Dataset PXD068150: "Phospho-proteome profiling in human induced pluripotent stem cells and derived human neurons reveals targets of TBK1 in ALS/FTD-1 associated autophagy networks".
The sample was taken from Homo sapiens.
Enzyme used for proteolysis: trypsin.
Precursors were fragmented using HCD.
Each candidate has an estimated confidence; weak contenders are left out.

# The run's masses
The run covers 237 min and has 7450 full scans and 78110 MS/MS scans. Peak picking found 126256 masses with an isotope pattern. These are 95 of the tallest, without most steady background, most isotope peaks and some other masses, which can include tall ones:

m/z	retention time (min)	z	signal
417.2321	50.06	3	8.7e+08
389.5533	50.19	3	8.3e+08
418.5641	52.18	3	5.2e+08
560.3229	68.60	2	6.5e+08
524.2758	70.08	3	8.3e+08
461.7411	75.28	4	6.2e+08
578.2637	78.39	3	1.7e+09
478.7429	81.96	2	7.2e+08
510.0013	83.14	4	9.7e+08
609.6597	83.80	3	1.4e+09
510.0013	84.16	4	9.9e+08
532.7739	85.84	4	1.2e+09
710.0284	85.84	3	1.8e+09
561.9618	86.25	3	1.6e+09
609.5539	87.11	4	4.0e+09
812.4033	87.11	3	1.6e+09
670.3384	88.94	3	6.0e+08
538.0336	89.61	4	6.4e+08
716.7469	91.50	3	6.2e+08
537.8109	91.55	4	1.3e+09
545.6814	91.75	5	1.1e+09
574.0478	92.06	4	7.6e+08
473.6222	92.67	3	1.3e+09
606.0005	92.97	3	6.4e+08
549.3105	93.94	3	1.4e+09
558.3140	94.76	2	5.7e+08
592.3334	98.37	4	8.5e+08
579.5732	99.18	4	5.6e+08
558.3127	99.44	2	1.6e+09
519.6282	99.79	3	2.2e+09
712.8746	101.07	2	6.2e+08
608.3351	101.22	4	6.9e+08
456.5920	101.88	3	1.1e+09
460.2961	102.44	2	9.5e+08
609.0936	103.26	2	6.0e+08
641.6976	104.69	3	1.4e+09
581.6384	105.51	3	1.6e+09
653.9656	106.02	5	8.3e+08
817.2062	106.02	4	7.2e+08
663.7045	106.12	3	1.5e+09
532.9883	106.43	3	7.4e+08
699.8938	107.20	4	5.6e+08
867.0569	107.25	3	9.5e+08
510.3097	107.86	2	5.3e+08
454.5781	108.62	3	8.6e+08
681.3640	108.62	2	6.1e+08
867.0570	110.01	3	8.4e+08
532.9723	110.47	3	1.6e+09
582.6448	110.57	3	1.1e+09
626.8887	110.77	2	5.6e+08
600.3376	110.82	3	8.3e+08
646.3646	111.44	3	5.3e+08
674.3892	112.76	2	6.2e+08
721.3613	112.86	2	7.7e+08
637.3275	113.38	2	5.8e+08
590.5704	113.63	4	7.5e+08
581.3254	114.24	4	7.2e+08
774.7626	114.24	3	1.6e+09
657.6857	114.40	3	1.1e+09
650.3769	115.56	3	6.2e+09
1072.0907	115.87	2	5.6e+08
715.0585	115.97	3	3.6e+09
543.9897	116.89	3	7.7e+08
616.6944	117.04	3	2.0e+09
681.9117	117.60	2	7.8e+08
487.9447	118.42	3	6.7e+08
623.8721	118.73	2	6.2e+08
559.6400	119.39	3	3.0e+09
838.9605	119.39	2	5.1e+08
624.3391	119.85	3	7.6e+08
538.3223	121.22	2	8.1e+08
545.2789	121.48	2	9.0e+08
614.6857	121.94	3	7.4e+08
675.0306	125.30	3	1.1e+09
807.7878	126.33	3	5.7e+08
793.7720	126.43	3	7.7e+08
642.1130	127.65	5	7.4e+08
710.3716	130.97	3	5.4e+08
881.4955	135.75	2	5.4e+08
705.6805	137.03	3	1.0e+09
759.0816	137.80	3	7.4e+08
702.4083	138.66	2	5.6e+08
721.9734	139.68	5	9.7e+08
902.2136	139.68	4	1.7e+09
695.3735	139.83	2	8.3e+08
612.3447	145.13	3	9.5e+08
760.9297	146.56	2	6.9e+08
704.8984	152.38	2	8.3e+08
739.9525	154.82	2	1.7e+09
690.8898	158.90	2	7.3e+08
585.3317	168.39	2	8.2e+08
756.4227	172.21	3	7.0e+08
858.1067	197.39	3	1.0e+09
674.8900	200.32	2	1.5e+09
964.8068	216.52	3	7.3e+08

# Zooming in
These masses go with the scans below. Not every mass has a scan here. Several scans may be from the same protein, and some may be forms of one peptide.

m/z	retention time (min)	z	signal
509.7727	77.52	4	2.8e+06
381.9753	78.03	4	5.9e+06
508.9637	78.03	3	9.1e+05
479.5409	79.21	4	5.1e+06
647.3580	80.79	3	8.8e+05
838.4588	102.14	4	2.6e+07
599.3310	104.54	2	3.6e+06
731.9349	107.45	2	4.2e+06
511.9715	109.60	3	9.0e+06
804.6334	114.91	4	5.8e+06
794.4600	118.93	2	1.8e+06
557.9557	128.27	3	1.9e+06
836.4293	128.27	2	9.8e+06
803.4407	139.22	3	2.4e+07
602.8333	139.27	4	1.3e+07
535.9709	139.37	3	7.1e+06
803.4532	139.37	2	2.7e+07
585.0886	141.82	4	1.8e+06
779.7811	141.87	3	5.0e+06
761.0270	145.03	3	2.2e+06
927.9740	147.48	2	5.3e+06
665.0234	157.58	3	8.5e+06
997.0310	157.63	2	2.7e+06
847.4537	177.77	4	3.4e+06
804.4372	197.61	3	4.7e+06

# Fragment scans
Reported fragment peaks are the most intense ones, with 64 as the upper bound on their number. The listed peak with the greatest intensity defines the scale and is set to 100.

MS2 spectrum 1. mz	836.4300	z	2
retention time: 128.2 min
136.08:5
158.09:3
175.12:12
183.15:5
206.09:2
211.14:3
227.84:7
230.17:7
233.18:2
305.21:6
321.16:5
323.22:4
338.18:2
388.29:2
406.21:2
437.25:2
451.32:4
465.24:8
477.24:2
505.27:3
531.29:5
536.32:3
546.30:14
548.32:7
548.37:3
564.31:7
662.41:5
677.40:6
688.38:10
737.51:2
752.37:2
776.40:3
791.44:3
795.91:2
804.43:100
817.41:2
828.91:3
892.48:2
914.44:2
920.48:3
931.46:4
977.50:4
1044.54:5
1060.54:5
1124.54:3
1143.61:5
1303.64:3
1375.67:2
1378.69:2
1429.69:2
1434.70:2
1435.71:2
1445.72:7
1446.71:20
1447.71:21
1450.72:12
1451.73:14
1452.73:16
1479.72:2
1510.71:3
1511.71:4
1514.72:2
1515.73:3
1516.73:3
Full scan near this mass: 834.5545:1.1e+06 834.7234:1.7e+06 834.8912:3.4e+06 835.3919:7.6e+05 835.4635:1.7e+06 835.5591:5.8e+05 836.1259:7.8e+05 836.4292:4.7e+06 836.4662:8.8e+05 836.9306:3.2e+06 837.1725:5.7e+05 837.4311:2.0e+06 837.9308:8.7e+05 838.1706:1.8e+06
Annotation: 175.12 y1 | 338.18 y2 | 548.32 y4 | 752.37 y6 | 465.24 b1 | 564.31 b2 | 677.40 b3 | 791.44 b4 | 920.48 b5 | 977.50 b6 | 1124.54 b7 | 158.09 y1-NH3 | 321.16 y2-NH3 | 531.29 y4-NH3 | 688.38 y6-CH4SO | 817.41 y7-CH4SO | 931.46 y8-CH4SO | 1044.54 y9-CH4SO | 1143.61 y10-CH4SO | 546.30 b2-H2O | 1060.54 b7-CH4SO | 1479.72 b10-H2O | 437.25 a1 | 536.32 a2 | 892.48 a5 | 804.43 prec-CH4SO²⁺ | 136.08 immonium Y | 305.21 whole tag
Putative peptide: [+304.2071]-C[+57.0215]VLNEGM[+15.9949]PIYR
Confidence: 0.99

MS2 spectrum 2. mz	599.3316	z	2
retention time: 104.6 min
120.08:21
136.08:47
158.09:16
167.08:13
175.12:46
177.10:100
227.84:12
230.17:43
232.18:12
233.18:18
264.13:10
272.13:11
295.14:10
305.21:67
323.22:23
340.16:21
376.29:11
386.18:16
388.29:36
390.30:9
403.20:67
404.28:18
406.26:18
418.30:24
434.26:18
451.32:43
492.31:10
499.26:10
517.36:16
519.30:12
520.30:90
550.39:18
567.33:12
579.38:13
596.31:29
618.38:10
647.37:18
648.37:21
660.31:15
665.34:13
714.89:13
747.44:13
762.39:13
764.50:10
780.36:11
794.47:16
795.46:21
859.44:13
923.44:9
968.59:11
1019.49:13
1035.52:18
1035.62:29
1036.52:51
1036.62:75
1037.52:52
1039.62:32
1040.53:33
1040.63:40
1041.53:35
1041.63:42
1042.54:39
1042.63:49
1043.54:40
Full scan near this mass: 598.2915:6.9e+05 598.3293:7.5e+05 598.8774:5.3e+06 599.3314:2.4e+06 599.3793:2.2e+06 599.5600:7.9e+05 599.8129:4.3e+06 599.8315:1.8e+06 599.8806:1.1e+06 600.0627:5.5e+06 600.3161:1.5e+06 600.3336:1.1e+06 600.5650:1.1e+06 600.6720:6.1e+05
Annotation: 175.12 y1 | 403.20 y3 | 780.36 y6 | 418.30 b1 | 517.36 b2 | 795.46 b4 | 158.09 y1-NH3 | 272.13 y2-NH3 | 386.18 y3-NH3 | 390.30 a1 | 136.08 immonium Y | 305.21 whole tag
Putative peptide: [+304.2071]-LVYDNNR
Confidence: 0.95

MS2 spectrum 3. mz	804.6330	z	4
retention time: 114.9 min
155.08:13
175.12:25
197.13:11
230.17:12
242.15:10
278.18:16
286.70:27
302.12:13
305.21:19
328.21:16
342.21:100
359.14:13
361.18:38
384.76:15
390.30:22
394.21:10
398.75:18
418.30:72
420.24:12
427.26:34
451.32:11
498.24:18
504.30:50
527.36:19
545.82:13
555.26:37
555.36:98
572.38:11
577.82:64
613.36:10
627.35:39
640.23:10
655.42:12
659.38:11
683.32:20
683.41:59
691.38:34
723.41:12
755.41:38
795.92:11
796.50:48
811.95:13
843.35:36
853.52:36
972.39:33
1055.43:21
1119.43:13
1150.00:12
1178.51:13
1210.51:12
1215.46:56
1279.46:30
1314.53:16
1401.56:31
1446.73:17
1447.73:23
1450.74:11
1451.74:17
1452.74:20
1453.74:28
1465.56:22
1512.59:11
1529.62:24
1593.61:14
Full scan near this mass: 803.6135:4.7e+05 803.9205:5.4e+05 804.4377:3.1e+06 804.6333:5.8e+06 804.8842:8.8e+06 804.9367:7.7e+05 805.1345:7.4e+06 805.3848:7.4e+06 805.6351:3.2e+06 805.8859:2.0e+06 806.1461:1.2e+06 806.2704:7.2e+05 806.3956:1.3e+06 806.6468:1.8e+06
Annotation: 175.12 y1 | 361.18 y3 | 498.24 y4 | 555.26 y5 | 683.32 y6 | 843.35 y7 | 972.39 y8 | 1119.43 y9 | 1279.46 y10 | 640.23 y10²⁺ | 1465.56 y12 | 1593.61 y13 | 1210.51 y21²⁺ | 418.30 b1 | 555.36 b2 | 278.18 b2²⁺ | 683.41 b3 | 342.21 b3²⁺ | 796.50 b4 | 398.75 b4²⁺ | 853.52 b5 | 427.26 b5²⁺ | 504.30 b7²⁺ | 577.82 b8²⁺ | 627.35 b9²⁺ | 691.38 b10²⁺ | 755.41 b11²⁺ | 811.95 b12²⁺ | 1055.43 y9-CH4SO | 1215.46 y10-CH4SO | 1314.53 y11-CH4SO | 1401.56 y12-CH4SO | 1529.62 y13-CH4SO | 1178.51 y21-CH4SO²⁺ | 390.30 a1 | 527.36 a2 | 655.42 a3 | 155.08 int GP | 242.15 int QI | 302.12 int PGM[+15.9949] | 359.14 int GPGM[+15.9949] | 305.21 whole tag
Putative peptide: [+304.2071]-IHQIGPGM[+15.9949]VQQIQSVC[+57.0215]M[+15.9949]EC[+57.0215]QGHGER
Confidence: 0.99

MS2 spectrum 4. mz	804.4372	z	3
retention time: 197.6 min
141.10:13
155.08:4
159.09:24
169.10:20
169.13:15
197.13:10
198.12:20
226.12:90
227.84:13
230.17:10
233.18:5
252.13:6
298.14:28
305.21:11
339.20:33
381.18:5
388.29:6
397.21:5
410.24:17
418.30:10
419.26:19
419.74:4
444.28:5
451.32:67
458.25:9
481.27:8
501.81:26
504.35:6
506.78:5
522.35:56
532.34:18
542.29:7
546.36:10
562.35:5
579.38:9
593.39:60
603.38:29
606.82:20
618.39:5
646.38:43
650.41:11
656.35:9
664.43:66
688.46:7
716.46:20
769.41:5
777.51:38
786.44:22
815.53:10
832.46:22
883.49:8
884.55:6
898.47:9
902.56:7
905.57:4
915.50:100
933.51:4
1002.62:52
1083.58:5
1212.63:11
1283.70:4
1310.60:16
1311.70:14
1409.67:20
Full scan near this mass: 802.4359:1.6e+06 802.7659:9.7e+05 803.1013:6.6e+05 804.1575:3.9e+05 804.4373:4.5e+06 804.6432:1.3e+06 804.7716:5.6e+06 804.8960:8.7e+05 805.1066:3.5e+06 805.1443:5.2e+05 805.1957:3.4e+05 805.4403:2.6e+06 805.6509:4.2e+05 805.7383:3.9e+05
Annotation: 451.32 y1 | 522.35 y2 | 593.39 y3 | 664.43 y4 | 777.51 y5 | 905.57 y6 | 1002.62 y7 | 501.81 y7²⁺ | 419.26 b1 | 532.34 b2 | 646.38 b3 | 832.46 b4 | 1310.60 b8 | 1409.67 b9 | 915.50 b5-H3PO4 | 1083.58 b7-H3PO4 | 1212.63 b8-H3PO4 | 1311.70 b9-H3PO4 | 504.35 a2 | 618.39 a3 | 141.10 int PA-CO | 169.10 int PA | 169.13 int VP-CO | 197.13 int VP | 198.12 int PQ-CO | 226.12 int PQ | 298.14 int PAE | 339.20 int PQL | 397.21 int PAEV | 410.24 int PQLA | 481.27 int PQLAA | 159.09 immonium W | 305.21 whole tag
Putative peptide: [+304.2071]-NLNWT[+79.9663]PAEVPQLAAAK[+304.2071]
Confidence: 0.99

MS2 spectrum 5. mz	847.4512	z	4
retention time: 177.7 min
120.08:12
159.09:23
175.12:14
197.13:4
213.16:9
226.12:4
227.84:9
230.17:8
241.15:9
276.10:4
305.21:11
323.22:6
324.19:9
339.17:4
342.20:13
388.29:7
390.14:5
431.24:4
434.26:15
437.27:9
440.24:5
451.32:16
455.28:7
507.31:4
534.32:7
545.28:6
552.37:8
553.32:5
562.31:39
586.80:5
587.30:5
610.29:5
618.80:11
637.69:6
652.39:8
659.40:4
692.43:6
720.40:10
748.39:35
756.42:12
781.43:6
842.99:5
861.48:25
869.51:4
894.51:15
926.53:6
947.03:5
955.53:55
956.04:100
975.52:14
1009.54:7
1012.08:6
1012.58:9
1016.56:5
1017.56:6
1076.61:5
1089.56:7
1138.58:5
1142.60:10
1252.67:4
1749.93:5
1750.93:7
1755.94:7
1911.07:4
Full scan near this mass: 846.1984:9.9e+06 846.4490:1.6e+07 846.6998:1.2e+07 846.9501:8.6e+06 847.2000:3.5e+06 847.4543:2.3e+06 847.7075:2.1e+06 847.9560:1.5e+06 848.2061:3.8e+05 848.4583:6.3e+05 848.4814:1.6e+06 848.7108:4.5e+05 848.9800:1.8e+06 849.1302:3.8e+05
Annotation: 175.12 y1 | 440.24 y3 | 553.32 y4 | 652.39 y5 | 781.43 y6 | 894.51 y7 | 1009.54 y8 | 1138.58 y9 | 955.53 y13²⁺ | 1012.08 y14²⁺ | 434.26 b1 | 562.31 b2 | 748.39 b3 | 861.48 b4 | 975.52 b5 | 1089.56 b6 | 947.03 y13-NH3²⁺ | 545.28 b2-NH3 | 534.32 a2 | 720.40 a3 | 213.16 int VI | 276.10 int M[+15.9949]Q | 324.19 int LEV-H2O | 342.20 int LEV | 390.14 int NM[+15.9949]Q | 455.28 int LEVI | 659.40 int PEK[+304.2071] | 1016.56 int PEK[+304.2071]LED | 159.09 immonium W | 305.21 whole tag | 956.04 y13²⁺ iso1 | 1012.58 y14²⁺ iso1 | 1017.56 int PEK[+304.2071]LED iso1
Putative peptide: [+304.2071]-EQWLNNM[+15.9949]QIPEK[+304.2071]LEDLEVIQHR
Confidence: 0.90

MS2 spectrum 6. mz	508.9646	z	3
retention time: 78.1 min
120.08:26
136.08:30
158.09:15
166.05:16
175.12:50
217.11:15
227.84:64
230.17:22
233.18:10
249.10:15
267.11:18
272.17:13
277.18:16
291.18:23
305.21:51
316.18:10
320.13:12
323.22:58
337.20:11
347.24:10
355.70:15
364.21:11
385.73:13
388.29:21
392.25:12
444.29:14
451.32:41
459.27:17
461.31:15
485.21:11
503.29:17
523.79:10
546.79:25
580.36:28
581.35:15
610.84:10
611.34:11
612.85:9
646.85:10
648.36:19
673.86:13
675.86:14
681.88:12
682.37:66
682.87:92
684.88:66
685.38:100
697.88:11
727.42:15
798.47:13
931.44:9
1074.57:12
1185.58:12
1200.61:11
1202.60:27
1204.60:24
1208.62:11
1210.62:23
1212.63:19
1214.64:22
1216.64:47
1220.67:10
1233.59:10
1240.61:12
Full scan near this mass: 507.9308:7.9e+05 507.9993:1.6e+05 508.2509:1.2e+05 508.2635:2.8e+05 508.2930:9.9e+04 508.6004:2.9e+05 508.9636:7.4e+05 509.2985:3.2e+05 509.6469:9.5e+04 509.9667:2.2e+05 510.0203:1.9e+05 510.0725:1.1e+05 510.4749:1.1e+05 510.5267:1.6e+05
Annotation: 451.32 y1 | 580.36 y2 | 461.31 b1 | 727.42 b3 | 364.21 b3²⁺ | 1074.57 b6 | 523.79 y6-H2O²⁺ | 581.35 b2-NH3 | 291.18 b2-NH3²⁺ | 355.70 b3-NH3²⁺ | 503.29 prec-NH3³⁺ | 120.08 immonium F | 305.21 whole tag
Putative peptide: [+304.2071]-RHEAFEK[+304.2071]
Confidence: 0.99

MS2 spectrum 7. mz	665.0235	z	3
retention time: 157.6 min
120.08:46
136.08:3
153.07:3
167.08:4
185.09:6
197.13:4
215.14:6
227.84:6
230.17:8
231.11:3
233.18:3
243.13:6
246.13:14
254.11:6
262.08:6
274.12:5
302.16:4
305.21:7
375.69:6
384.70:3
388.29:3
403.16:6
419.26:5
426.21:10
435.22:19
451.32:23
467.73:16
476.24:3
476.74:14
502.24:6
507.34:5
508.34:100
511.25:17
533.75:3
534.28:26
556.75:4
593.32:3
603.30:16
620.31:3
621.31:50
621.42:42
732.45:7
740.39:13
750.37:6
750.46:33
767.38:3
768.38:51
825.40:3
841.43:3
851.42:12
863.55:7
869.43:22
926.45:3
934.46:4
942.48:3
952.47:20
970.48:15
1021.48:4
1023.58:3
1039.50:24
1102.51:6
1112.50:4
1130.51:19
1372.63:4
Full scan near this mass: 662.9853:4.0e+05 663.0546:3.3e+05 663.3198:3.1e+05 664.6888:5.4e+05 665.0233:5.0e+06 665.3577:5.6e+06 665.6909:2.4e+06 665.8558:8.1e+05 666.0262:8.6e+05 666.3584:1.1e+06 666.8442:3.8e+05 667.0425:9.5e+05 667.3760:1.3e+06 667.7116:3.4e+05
Annotation: 451.32 y1 | 508.34 y2 | 621.42 y3 | 750.46 y4 | 863.55 y5 | 1023.58 y6 | 419.26 b1 | 534.28 b2 | 621.31 b3 | 768.38 b4 | 869.43 b5 | 970.48 b6 | 1130.51 b7 | 1372.63 b9 | 732.45 y4-H2O | 603.30 b3-H2O | 750.37 b4-H2O | 851.42 b5-H2O | 952.47 b6-H2O | 1112.50 b7-H2O | 593.32 a3 | 740.39 a4 | 841.43 a5 | 942.48 a6 | 1102.51 a7 | 215.14 int IE-CO | 243.13 int IE | 246.13 int C[+57.0215]I-CO | 262.08 int TC[+57.0215] | 274.12 int C[+57.0215]I | 403.16 int C[+57.0215]IE | 120.08 immonium F | 305.21 whole tag
Putative peptide: [+304.2071]-NDSFTTC[+57.0215]IELGK[+304.2071]
Confidence: 0.99

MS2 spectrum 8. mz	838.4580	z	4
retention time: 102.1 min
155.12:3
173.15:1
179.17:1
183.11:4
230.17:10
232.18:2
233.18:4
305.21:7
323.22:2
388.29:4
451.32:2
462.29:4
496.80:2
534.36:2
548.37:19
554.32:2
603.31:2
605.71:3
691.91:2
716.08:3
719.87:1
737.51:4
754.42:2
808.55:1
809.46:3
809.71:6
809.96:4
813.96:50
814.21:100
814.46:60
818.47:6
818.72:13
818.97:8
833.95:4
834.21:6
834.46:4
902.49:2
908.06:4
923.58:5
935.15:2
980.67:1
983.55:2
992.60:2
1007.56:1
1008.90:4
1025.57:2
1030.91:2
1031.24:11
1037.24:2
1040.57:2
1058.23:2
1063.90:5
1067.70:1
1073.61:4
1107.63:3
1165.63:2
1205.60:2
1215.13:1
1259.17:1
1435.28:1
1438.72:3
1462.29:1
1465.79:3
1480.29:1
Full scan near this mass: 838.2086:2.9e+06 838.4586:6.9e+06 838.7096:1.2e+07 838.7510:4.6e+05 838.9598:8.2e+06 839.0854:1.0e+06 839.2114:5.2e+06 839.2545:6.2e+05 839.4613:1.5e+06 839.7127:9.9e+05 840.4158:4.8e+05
Annotation: 451.32 y1 | 548.37 y2 | 980.67 y3 | 1067.70 y4 | 534.36 y4²⁺ | 691.91 y7²⁺ | 908.06 y8²⁺ | 605.71 y8³⁺ | 1073.61 y11²⁺ | 716.08 y11³⁺ | 754.42 y12³⁺ | 737.51 b1 | 808.55 b2 | 923.58 b3 | 462.29 b3²⁺ | 1205.60 b5 | 603.31 b5²⁺ | 935.15 b14³⁺ | 1165.63 y13-H3PO4²⁺ | 992.60 b4-H3PO4 | 496.80 b4-H3PO4²⁺ | 1107.63 b5-H3PO4 | 554.32 b5-H3PO4²⁺ | 1438.72 b8-H3PO4 | 719.87 b8-H3PO4²⁺ | 813.96 prec-H3PO4⁴⁺ | 833.95 prec-H2O⁴⁺ | 834.21 prec-NH3⁴⁺ | 305.21 whole tag | 814.21 prec-H3PO4⁴⁺ iso1 | 814.46 prec-H3PO4⁴⁺ iso2 | 834.46 prec-NH3⁴⁺ iso1
Putative peptide: [+304.2071]-K[+304.2071]ADS[+79.9663]DSEDK[+304.2071]GEESK[+304.2071]PK[+304.2071]
Confidence: 0.99

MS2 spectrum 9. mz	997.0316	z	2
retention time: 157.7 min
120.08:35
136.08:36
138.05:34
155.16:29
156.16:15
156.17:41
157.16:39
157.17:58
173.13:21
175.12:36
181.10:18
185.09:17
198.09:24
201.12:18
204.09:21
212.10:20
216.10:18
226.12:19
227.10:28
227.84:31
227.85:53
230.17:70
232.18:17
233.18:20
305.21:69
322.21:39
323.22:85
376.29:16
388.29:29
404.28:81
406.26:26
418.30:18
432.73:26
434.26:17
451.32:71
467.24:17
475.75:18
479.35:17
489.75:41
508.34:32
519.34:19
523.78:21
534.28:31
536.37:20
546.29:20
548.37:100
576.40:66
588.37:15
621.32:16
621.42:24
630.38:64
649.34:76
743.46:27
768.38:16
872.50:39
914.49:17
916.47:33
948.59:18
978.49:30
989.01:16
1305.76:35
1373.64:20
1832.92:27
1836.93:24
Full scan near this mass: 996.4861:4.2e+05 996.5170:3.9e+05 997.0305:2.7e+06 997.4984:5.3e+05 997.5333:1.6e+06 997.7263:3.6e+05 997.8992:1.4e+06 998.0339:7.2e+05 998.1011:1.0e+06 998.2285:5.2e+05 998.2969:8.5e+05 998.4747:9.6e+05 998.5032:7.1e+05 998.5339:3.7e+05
The same neutral mass as scan 7, in a different charge state and at about the same time. The peaks in common include that scan's b2, b3, b4, y1, y2 and y3.
Annotation: 451.32 y1 | 508.34 y2 | 621.42 y3 | 534.28 b2 | 621.32 b3 | 768.38 b4 | 120.08 immonium F | 305.21 whole tag
Putative peptide: [+304.2071]-NDSFTTC[+57.0215]IELGK[+304.2071]
Confidence: 0.90

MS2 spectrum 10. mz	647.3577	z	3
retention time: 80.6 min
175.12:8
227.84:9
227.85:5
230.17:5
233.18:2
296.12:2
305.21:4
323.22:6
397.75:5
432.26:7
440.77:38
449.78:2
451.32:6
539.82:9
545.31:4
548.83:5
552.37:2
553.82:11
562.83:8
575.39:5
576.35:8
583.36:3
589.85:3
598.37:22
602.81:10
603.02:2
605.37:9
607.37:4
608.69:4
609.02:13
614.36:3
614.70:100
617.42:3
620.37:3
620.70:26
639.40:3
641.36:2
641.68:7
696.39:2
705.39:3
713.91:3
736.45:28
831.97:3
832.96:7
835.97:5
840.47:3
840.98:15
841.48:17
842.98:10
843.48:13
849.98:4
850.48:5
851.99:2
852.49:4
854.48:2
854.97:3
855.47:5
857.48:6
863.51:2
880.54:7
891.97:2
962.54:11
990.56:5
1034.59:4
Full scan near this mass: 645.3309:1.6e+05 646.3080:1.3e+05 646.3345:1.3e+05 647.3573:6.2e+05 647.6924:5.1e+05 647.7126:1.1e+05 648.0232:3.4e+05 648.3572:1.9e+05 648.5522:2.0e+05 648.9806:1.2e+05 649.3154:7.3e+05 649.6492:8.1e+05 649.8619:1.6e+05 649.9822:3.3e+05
Annotation: 451.32 y1 | 552.37 y2 | 639.40 y3 | 736.45 y4 | 962.54 y6 | 617.42 b2 | 602.81 b7²⁺ | 397.75 b4-NH3²⁺ | 880.54 b5-H3PO4 | 440.77 b5-H3PO4²⁺ | 553.82 b7-H3PO4²⁺ | 696.39 b10-H3PO4²⁺ | 614.70 prec-H3PO4³⁺ | 641.36 prec-H2O³⁺ | 641.68 prec-NH3³⁺ | 305.21 whole tag
Putative peptide: [+304.2071]-RRPPS[+79.9663]PEPSTK[+304.2071]
Confidence: 0.99

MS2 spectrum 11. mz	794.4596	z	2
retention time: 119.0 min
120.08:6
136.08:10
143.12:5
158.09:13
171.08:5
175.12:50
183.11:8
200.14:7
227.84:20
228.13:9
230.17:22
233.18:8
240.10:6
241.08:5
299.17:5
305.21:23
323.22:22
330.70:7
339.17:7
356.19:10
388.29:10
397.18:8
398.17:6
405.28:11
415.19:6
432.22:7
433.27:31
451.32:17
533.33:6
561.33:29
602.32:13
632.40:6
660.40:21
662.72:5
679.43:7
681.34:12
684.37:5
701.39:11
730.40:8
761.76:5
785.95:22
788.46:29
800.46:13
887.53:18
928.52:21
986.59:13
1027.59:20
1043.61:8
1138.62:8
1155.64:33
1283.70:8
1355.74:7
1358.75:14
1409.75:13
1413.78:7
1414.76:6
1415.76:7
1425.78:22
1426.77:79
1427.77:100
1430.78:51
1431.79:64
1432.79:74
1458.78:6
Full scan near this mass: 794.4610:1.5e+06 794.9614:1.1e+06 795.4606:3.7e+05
Annotation: 175.12 y1 | 432.22 y3 | 602.32 y5 | 701.39 y6 | 800.46 y7 | 928.52 y8 | 1027.59 y9 | 1155.64 y10 | 433.27 b1 | 561.33 b2 | 660.40 b3 | 788.46 b4 | 887.53 b5 | 986.59 b6 | 1043.61 b7 | 158.09 y1-NH3 | 415.19 y3-NH3 | 684.37 y6-NH3 | 1138.62 y10-NH3 | 405.28 a1 | 533.33 a2 | 632.40 a3 | 785.95 prec-NH3²⁺ | 299.17 int GLQ | 356.19 int QVQ | 305.21 whole tag
Putative peptide: [+304.2071]-QQVQVVGLQER
Confidence: 0.99

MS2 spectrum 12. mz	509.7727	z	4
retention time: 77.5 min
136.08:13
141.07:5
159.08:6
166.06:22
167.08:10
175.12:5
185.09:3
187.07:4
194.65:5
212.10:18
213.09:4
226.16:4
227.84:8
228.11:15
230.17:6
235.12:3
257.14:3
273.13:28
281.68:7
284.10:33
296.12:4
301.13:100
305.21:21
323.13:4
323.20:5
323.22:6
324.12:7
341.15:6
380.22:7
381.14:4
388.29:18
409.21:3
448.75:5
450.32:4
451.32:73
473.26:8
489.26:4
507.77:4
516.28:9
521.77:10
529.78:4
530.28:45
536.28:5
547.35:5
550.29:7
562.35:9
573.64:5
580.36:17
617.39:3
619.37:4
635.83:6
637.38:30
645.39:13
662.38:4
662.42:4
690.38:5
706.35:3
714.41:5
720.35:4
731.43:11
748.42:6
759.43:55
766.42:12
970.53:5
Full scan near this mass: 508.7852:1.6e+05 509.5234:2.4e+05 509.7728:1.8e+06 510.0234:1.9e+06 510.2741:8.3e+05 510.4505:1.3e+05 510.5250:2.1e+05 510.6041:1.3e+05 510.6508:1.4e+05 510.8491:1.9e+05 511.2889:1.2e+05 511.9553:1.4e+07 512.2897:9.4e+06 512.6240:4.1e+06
Annotation: 451.32 y1 | 226.16 y1²⁺ | 580.36 y2 | 637.38 y3 | 766.42 y4 | 489.26 y6²⁺ | 301.13 b2 | 473.26 b5²⁺ | 530.28 b6²⁺ | 635.83 b8²⁺ | 562.35 y2-H2O | 281.68 y2-H2O²⁺ | 619.37 y3-H2O | 748.42 y4-H2O | 521.77 b6-NH3²⁺ | 720.35 b10-NH3²⁺ | 273.13 a2 | 159.08 int EG-CO | 185.09 int PD-CO | 187.07 int EG | 212.10 int NP | 213.09 int PD | 235.12 int HP | 323.13 int PNE-H2O | 341.15 int PNE | 547.35 int K[+304.2071]N | 645.39 int PDK[+304.2071] | 662.38 int DK[+304.2071]N | 759.43 int PDK[+304.2071]N | 970.53 int PDK[+304.2071]NPN | 136.08 immonium Y | 305.21 whole tag
Putative peptide: YHPDK[+304.2071]NPNEGEK[+304.2071]
Confidence: 0.99

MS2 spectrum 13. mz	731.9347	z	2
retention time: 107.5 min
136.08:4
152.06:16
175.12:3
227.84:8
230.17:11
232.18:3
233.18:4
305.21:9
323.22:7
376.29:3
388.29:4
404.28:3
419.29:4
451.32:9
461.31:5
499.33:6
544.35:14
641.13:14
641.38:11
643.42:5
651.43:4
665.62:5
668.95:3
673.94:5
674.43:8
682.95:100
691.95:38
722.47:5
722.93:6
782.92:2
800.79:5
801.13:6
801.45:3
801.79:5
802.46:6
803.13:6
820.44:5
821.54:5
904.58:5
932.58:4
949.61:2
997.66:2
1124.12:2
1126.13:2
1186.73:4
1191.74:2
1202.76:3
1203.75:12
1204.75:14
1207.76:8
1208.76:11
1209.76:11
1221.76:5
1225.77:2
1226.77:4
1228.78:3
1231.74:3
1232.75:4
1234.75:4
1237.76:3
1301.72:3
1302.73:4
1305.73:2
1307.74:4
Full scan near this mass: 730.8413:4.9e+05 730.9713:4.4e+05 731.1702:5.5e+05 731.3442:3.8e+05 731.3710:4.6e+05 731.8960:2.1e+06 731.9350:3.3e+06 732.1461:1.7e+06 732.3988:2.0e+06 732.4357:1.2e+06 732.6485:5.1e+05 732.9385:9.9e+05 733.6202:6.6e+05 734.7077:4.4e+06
Annotation: 451.32 y1 | 651.43 y3 | 722.47 y4 | 821.54 y5 | 461.31 b1 | 904.58 y6-H3PO4 | 544.35 b2-H3PO4 | 643.42 b3-H3PO4 | 682.95 prec-H3PO4²⁺ | 722.93 prec-H2O²⁺ | 305.21 whole tag
Putative peptide: [+304.2071]-RT[+79.9663]VASIK[+304.2071]
Confidence: 0.80

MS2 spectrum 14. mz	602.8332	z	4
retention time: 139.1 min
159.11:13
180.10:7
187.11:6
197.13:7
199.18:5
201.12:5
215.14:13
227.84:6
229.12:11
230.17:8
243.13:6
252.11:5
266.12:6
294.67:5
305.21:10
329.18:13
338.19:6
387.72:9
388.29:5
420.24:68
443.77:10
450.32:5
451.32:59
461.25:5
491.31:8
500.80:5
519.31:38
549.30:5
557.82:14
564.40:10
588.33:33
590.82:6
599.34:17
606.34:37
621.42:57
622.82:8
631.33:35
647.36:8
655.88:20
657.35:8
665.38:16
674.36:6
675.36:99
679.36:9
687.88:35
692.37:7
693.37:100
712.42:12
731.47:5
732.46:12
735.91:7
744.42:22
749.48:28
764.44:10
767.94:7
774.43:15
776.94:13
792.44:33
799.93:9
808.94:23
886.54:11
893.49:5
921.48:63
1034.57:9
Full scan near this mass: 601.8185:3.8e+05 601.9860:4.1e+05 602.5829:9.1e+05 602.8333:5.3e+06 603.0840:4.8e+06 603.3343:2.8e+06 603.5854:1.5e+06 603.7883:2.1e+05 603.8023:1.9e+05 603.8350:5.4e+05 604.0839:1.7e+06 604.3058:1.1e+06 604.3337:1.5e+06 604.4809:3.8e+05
Annotation: 451.32 y1 | 564.40 y2 | 621.42 y3 | 749.48 y4 | 886.54 y5 | 443.77 y5²⁺ | 500.80 y6²⁺ | 557.82 y7²⁺ | 631.33 y8²⁺ | 687.88 y9²⁺ | 744.42 y10²⁺ | 808.94 y11²⁺ | 420.24 b1 | 519.31 b2 | 606.34 b3 | 693.37 b4 | 792.44 b5 | 921.48 b6 | 1034.57 b7 | 731.47 y4-H2O | 732.46 y4-NH3 | 549.30 y7-NH3²⁺ | 599.34 y8-CH4SO²⁺ | 622.82 y8-NH3²⁺ | 655.88 y9-CH4SO²⁺ | 679.36 y9-NH3²⁺ | 712.42 y10-CH4SO²⁺ | 735.91 y10-NH3²⁺ | 776.94 y11-CH4SO²⁺ | 799.93 y11-H2O²⁺ | 588.33 b3-H2O | 675.36 b4-H2O | 774.43 b5-H2O | 491.31 a2 | 665.38 a4 | 764.44 a5 | 893.49 a6 | 159.11 int VS-CO | 187.11 int VS | 201.12 int VE-CO | 215.14 int EL-CO | 229.12 int VE | 243.13 int EL | 252.11 int NH | 266.12 int HQ | 305.21 whole tag
Putative peptide: [+304.2071]-DVSSVELLM[+15.9949]NNHQGIK[+304.2071]
Confidence: 0.99

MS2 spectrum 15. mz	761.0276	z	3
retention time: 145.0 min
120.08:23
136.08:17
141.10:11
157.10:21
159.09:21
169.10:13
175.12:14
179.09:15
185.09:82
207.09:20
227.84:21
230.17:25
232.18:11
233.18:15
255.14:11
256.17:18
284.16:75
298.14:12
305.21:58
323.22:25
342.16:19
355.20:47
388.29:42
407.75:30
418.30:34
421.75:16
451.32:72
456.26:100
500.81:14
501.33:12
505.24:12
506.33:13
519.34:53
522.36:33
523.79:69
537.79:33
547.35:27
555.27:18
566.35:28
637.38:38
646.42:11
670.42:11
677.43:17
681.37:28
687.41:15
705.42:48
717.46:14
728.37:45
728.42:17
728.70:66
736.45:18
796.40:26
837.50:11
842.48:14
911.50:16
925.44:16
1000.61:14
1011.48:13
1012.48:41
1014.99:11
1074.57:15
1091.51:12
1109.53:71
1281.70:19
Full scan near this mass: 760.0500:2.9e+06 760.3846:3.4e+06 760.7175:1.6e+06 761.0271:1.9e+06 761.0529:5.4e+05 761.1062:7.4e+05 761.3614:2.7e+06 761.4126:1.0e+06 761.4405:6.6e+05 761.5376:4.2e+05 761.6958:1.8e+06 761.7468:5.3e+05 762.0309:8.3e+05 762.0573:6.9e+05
Annotation: 451.32 y1 | 566.35 y2 | 681.37 y3 | 796.40 y4 | 925.44 y5 | 1012.48 y6 | 1109.53 y7 | 555.27 y7²⁺ | 418.30 b1 | 519.34 b2 | 705.42 b3 | 842.48 b4 | 421.75 b4²⁺ | 505.24 b5²⁺ | 1091.51 y7-H2O | 501.33 b2-H2O | 687.41 b3-H2O | 911.50 b5-H3PO4 | 456.26 b5-H3PO4²⁺ | 1074.57 b6-H3PO4 | 537.79 b6-H3PO4²⁺ | 677.43 a3 | 728.37 prec-H3PO4³⁺ | 157.10 int PS-CO | 185.09 int PS | 136.08 immonium Y | 159.09 immonium W | 305.21 whole tag | 728.70 prec-H3PO4³⁺ iso1
Putative peptide: [+304.2071]-LTWHS[+79.9663]YPSEDDDK[+304.2071]
Confidence: 0.99

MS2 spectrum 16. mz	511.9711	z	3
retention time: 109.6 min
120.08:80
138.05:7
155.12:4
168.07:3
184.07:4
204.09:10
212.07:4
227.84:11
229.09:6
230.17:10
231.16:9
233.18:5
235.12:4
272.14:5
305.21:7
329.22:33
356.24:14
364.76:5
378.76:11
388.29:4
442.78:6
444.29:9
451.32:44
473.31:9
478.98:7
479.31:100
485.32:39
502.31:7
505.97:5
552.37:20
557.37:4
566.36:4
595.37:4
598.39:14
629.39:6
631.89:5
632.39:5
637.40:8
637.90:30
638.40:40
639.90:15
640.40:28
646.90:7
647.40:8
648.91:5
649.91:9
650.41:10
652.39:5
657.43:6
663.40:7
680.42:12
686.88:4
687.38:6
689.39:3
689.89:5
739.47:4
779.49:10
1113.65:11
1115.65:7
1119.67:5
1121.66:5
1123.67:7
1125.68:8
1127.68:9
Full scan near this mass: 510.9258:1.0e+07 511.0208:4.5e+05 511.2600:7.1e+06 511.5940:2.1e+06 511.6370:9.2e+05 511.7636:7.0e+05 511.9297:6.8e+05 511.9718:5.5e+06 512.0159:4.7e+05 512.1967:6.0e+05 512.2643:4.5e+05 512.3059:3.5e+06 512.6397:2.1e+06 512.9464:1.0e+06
Annotation: 451.32 y1 | 552.37 y2 | 680.42 y3 | 779.49 y4 | 231.16 b1²⁺ | 663.40 y3-NH3 | 557.37 b2-NH3 | 657.43 b3-H3PO4 | 329.22 b3-H3PO4²⁺ | 378.76 b4-H3PO4²⁺ | 442.78 b5-H3PO4²⁺ | 479.31 prec-H3PO4³⁺ | 505.97 prec-H2O³⁺ | 305.21 whole tag
Putative peptide: [+304.2071]-RLT[+79.9663]VQTK[+304.2071]
Confidence: 0.99

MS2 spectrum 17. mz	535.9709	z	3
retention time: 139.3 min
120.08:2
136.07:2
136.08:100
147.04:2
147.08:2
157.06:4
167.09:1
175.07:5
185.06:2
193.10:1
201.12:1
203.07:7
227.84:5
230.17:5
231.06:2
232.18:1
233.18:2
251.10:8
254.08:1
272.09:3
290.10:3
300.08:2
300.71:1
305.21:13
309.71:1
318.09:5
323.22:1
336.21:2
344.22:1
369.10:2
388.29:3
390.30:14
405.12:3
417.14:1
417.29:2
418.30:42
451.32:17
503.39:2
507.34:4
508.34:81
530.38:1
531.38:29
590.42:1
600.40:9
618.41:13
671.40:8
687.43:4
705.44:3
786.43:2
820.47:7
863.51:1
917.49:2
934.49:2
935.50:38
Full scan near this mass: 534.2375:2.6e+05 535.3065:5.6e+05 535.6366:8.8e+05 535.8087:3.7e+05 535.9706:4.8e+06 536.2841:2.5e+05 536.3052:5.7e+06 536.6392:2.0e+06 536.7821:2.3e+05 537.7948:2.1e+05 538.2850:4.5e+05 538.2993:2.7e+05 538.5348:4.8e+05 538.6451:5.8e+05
Annotation: 451.32 y1 | 508.34 y2 | 671.40 y3 | 336.21 y3²⁺ | 786.43 y4 | 418.30 b1 | 531.38 b2 | 618.41 b3 | 705.44 b4 | 820.47 b5 | 935.50 b6 | 600.40 b3-H2O | 687.43 b4-H2O | 917.49 b6-H2O | 390.30 a1 | 503.39 a2 | 590.42 a3 | 147.08 int SS-CO | 157.06 int SS-H2O | 175.07 int SS | 185.06 int SD-H2O | 201.12 int LS | 203.07 int SD | 231.06 int DD | 272.09 int SSD-H2O | 290.10 int SSD | 300.08 int SDD-H2O | 318.09 int SDD | 405.12 int SSDD | 136.08 immonium Y | 305.21 whole tag
Putative peptide: [+304.2071]-ILSSDDYGK[+304.2071]
Confidence: 0.99

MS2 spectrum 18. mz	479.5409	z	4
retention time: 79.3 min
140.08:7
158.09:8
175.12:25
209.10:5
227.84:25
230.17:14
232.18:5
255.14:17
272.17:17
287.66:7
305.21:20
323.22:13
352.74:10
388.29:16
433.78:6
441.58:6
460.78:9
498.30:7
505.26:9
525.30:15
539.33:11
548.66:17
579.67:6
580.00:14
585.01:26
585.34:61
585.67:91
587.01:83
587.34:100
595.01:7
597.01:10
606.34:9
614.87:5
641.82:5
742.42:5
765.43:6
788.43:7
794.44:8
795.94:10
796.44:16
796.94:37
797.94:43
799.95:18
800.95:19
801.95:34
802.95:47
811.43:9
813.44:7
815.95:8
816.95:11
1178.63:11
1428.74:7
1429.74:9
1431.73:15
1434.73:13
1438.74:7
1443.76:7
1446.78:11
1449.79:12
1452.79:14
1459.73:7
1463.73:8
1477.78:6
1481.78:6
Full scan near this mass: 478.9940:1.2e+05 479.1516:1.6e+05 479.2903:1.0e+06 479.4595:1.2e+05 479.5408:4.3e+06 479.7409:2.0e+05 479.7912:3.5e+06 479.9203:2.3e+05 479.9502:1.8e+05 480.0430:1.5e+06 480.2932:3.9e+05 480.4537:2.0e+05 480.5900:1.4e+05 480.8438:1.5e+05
Annotation: 175.12 y1 | 272.17 y2 | 352.74 y3²⁺ | 460.78 y5²⁺ | 525.30 y6²⁺ | 1178.63 y7 | 433.78 b2²⁺ | 498.30 b3²⁺ | 606.34 b5²⁺ | 548.66 b6³⁺ | 158.09 y1-NH3 | 255.14 y2-NH3 | 305.21 whole tag
Putative peptide: [+304.2071]-K[+304.2071]EESEK[+304.2071]PR
Confidence: 0.90

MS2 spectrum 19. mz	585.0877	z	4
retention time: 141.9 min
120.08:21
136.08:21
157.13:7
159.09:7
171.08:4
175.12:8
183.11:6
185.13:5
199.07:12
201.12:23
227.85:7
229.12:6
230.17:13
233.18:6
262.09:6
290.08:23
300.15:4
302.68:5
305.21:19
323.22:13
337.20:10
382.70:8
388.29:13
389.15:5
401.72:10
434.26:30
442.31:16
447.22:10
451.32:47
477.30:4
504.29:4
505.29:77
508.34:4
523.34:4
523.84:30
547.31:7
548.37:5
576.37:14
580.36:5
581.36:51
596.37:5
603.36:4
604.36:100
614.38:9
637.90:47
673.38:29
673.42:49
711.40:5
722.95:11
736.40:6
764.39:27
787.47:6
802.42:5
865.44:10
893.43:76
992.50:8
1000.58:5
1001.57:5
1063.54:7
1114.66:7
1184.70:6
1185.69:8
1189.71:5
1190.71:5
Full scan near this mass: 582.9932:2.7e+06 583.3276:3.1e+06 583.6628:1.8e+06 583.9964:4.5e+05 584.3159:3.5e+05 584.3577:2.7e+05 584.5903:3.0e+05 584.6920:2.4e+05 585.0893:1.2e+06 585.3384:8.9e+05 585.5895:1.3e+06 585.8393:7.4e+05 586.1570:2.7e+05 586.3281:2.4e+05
Annotation: 451.32 y1 | 442.31 y2²⁺ | 523.84 y3²⁺ | 581.36 y4²⁺ | 637.90 y5²⁺ | 673.42 y6²⁺ | 722.95 y7²⁺ | 787.47 y8²⁺ | 434.26 b1 | 505.29 b2 | 604.36 b3 | 764.39 b4 | 893.43 b5 | 992.50 b6 | 1063.54 b7 | 477.30 a2 | 576.37 a3 | 736.40 a4 | 865.44 a5 | 157.13 int AL-CO | 185.13 int AL | 201.12 int EV-CO | 229.12 int EV | 262.09 int C[+57.0215]E-CO | 290.08 int C[+57.0215]E | 300.15 int EVA | 389.15 int VC[+57.0215]E | 596.37 int YK[+304.2071] | 711.40 int DYK[+304.2071] | 136.08 immonium Y | 305.21 whole tag
Putative peptide: [+304.2071]-EAVC[+57.0215]EVALDYK[+304.2071]K[+304.2071]
Confidence: 0.99

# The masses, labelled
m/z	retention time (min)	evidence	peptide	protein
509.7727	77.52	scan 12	YHPDK[+304.2071]NPNEGEK[+304.2071]	DNAJA1
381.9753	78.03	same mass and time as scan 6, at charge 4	[+304.2071]-RHEAFEK[+304.2071]	SPTBN1 (or a close relative)
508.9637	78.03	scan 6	[+304.2071]-RHEAFEK[+304.2071]	SPTBN1 (or a close relative)
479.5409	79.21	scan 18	[+304.2071]-K[+304.2071]EESEK[+304.2071]PR	CBX1
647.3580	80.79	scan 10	[+304.2071]-RRPPS[+79.9663]PEPSTK[+304.2071]	SPTBN1
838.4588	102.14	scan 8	[+304.2071]-K[+304.2071]ADS[+79.9663]DSEDK[+304.2071]GEESK[+304.2071]PK[+304.2071]	CBX1
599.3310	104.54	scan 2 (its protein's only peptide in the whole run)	[+304.2071]-LVYDNNR	FGD1 (rests on one peptide)
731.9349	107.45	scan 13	[+304.2071]-RT[+79.9663]VASIK[+304.2071] (uncertain)	KIF2A, if the peptide is right
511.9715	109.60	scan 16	[+304.2071]-RLT[+79.9663]VQTK[+304.2071]	SPTBN1
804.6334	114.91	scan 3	[+304.2071]-IHQIGPGM[+15.9949]VQQIQSVC[+57.0215]M[+15.9949]EC[+57.0215]QGHGER	DNAJA1
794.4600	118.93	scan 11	[+304.2071]-QQVQVVGLQER	KIF2A
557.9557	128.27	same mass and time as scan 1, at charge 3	[+304.2071]-C[+57.0215]VLNEGM[+15.9949]PIYR	DNAJA1
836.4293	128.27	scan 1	[+304.2071]-C[+57.0215]VLNEGM[+15.9949]PIYR	DNAJA1
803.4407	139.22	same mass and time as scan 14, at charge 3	[+304.2071]-DVSSVELLM[+15.9949]NNHQGIK[+304.2071]	SPTBN1
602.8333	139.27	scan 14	[+304.2071]-DVSSVELLM[+15.9949]NNHQGIK[+304.2071]	SPTBN1
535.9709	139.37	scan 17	[+304.2071]-ILSSDDYGK[+304.2071]	SPTBN1
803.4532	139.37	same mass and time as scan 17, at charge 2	[+304.2071]-ILSSDDYGK[+304.2071]	SPTBN1
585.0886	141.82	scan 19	[+304.2071]-EAVC[+57.0215]EVALDYK[+304.2071]K[+304.2071]	SPTBN1
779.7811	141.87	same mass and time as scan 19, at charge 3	[+304.2071]-EAVC[+57.0215]EVALDYK[+304.2071]K[+304.2071]	SPTBN1
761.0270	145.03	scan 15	[+304.2071]-LTWHS[+79.9663]YPSEDDDK[+304.2071]	CBX1
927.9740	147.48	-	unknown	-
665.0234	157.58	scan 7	[+304.2071]-NDSFTTC[+57.0215]IELGK[+304.2071]	SPTBN1
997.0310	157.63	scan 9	[+304.2071]-NDSFTTC[+57.0215]IELGK[+304.2071]	SPTBN1
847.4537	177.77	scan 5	[+304.2071]-EQWLNNM[+15.9949]QIPEK[+304.2071]LEDLEVIQHR	SPTBN1
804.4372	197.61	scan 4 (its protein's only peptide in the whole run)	[+304.2071]-NLNWT[+79.9663]PAEVPQLAAAK[+304.2071]	PAXIP1 (rests on one peptide)

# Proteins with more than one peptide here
- Scans 1, 3 and 12: 3 peptides of DnaJ homolog subfamily A member 1 (DNAJA1, P31689). These scans cover residues 33-44, 162-186 and 302-312 of its 397 residues.
- Scans 5, 6, 7, 9, 10, 14, 16, 17 and 19: 8 peptides of Spectrin beta chain, non-erythrocytic 1 (SPTBN1, Q01082). These scans cover residues 660-668, 869-890, 1460-1466, 1942-1957, 1964-1975, 2058-2064, 2098-2108 and 2259-2270 of its 2364 residues. 1 of the peptides could also come from a close relative.
- Scans 8, 15 and 18: 3 peptides of Chromobox protein homolog 1 (CBX1, P83916). These scans cover residues 86-101, 104-111 and 168-180 of its 185 residues.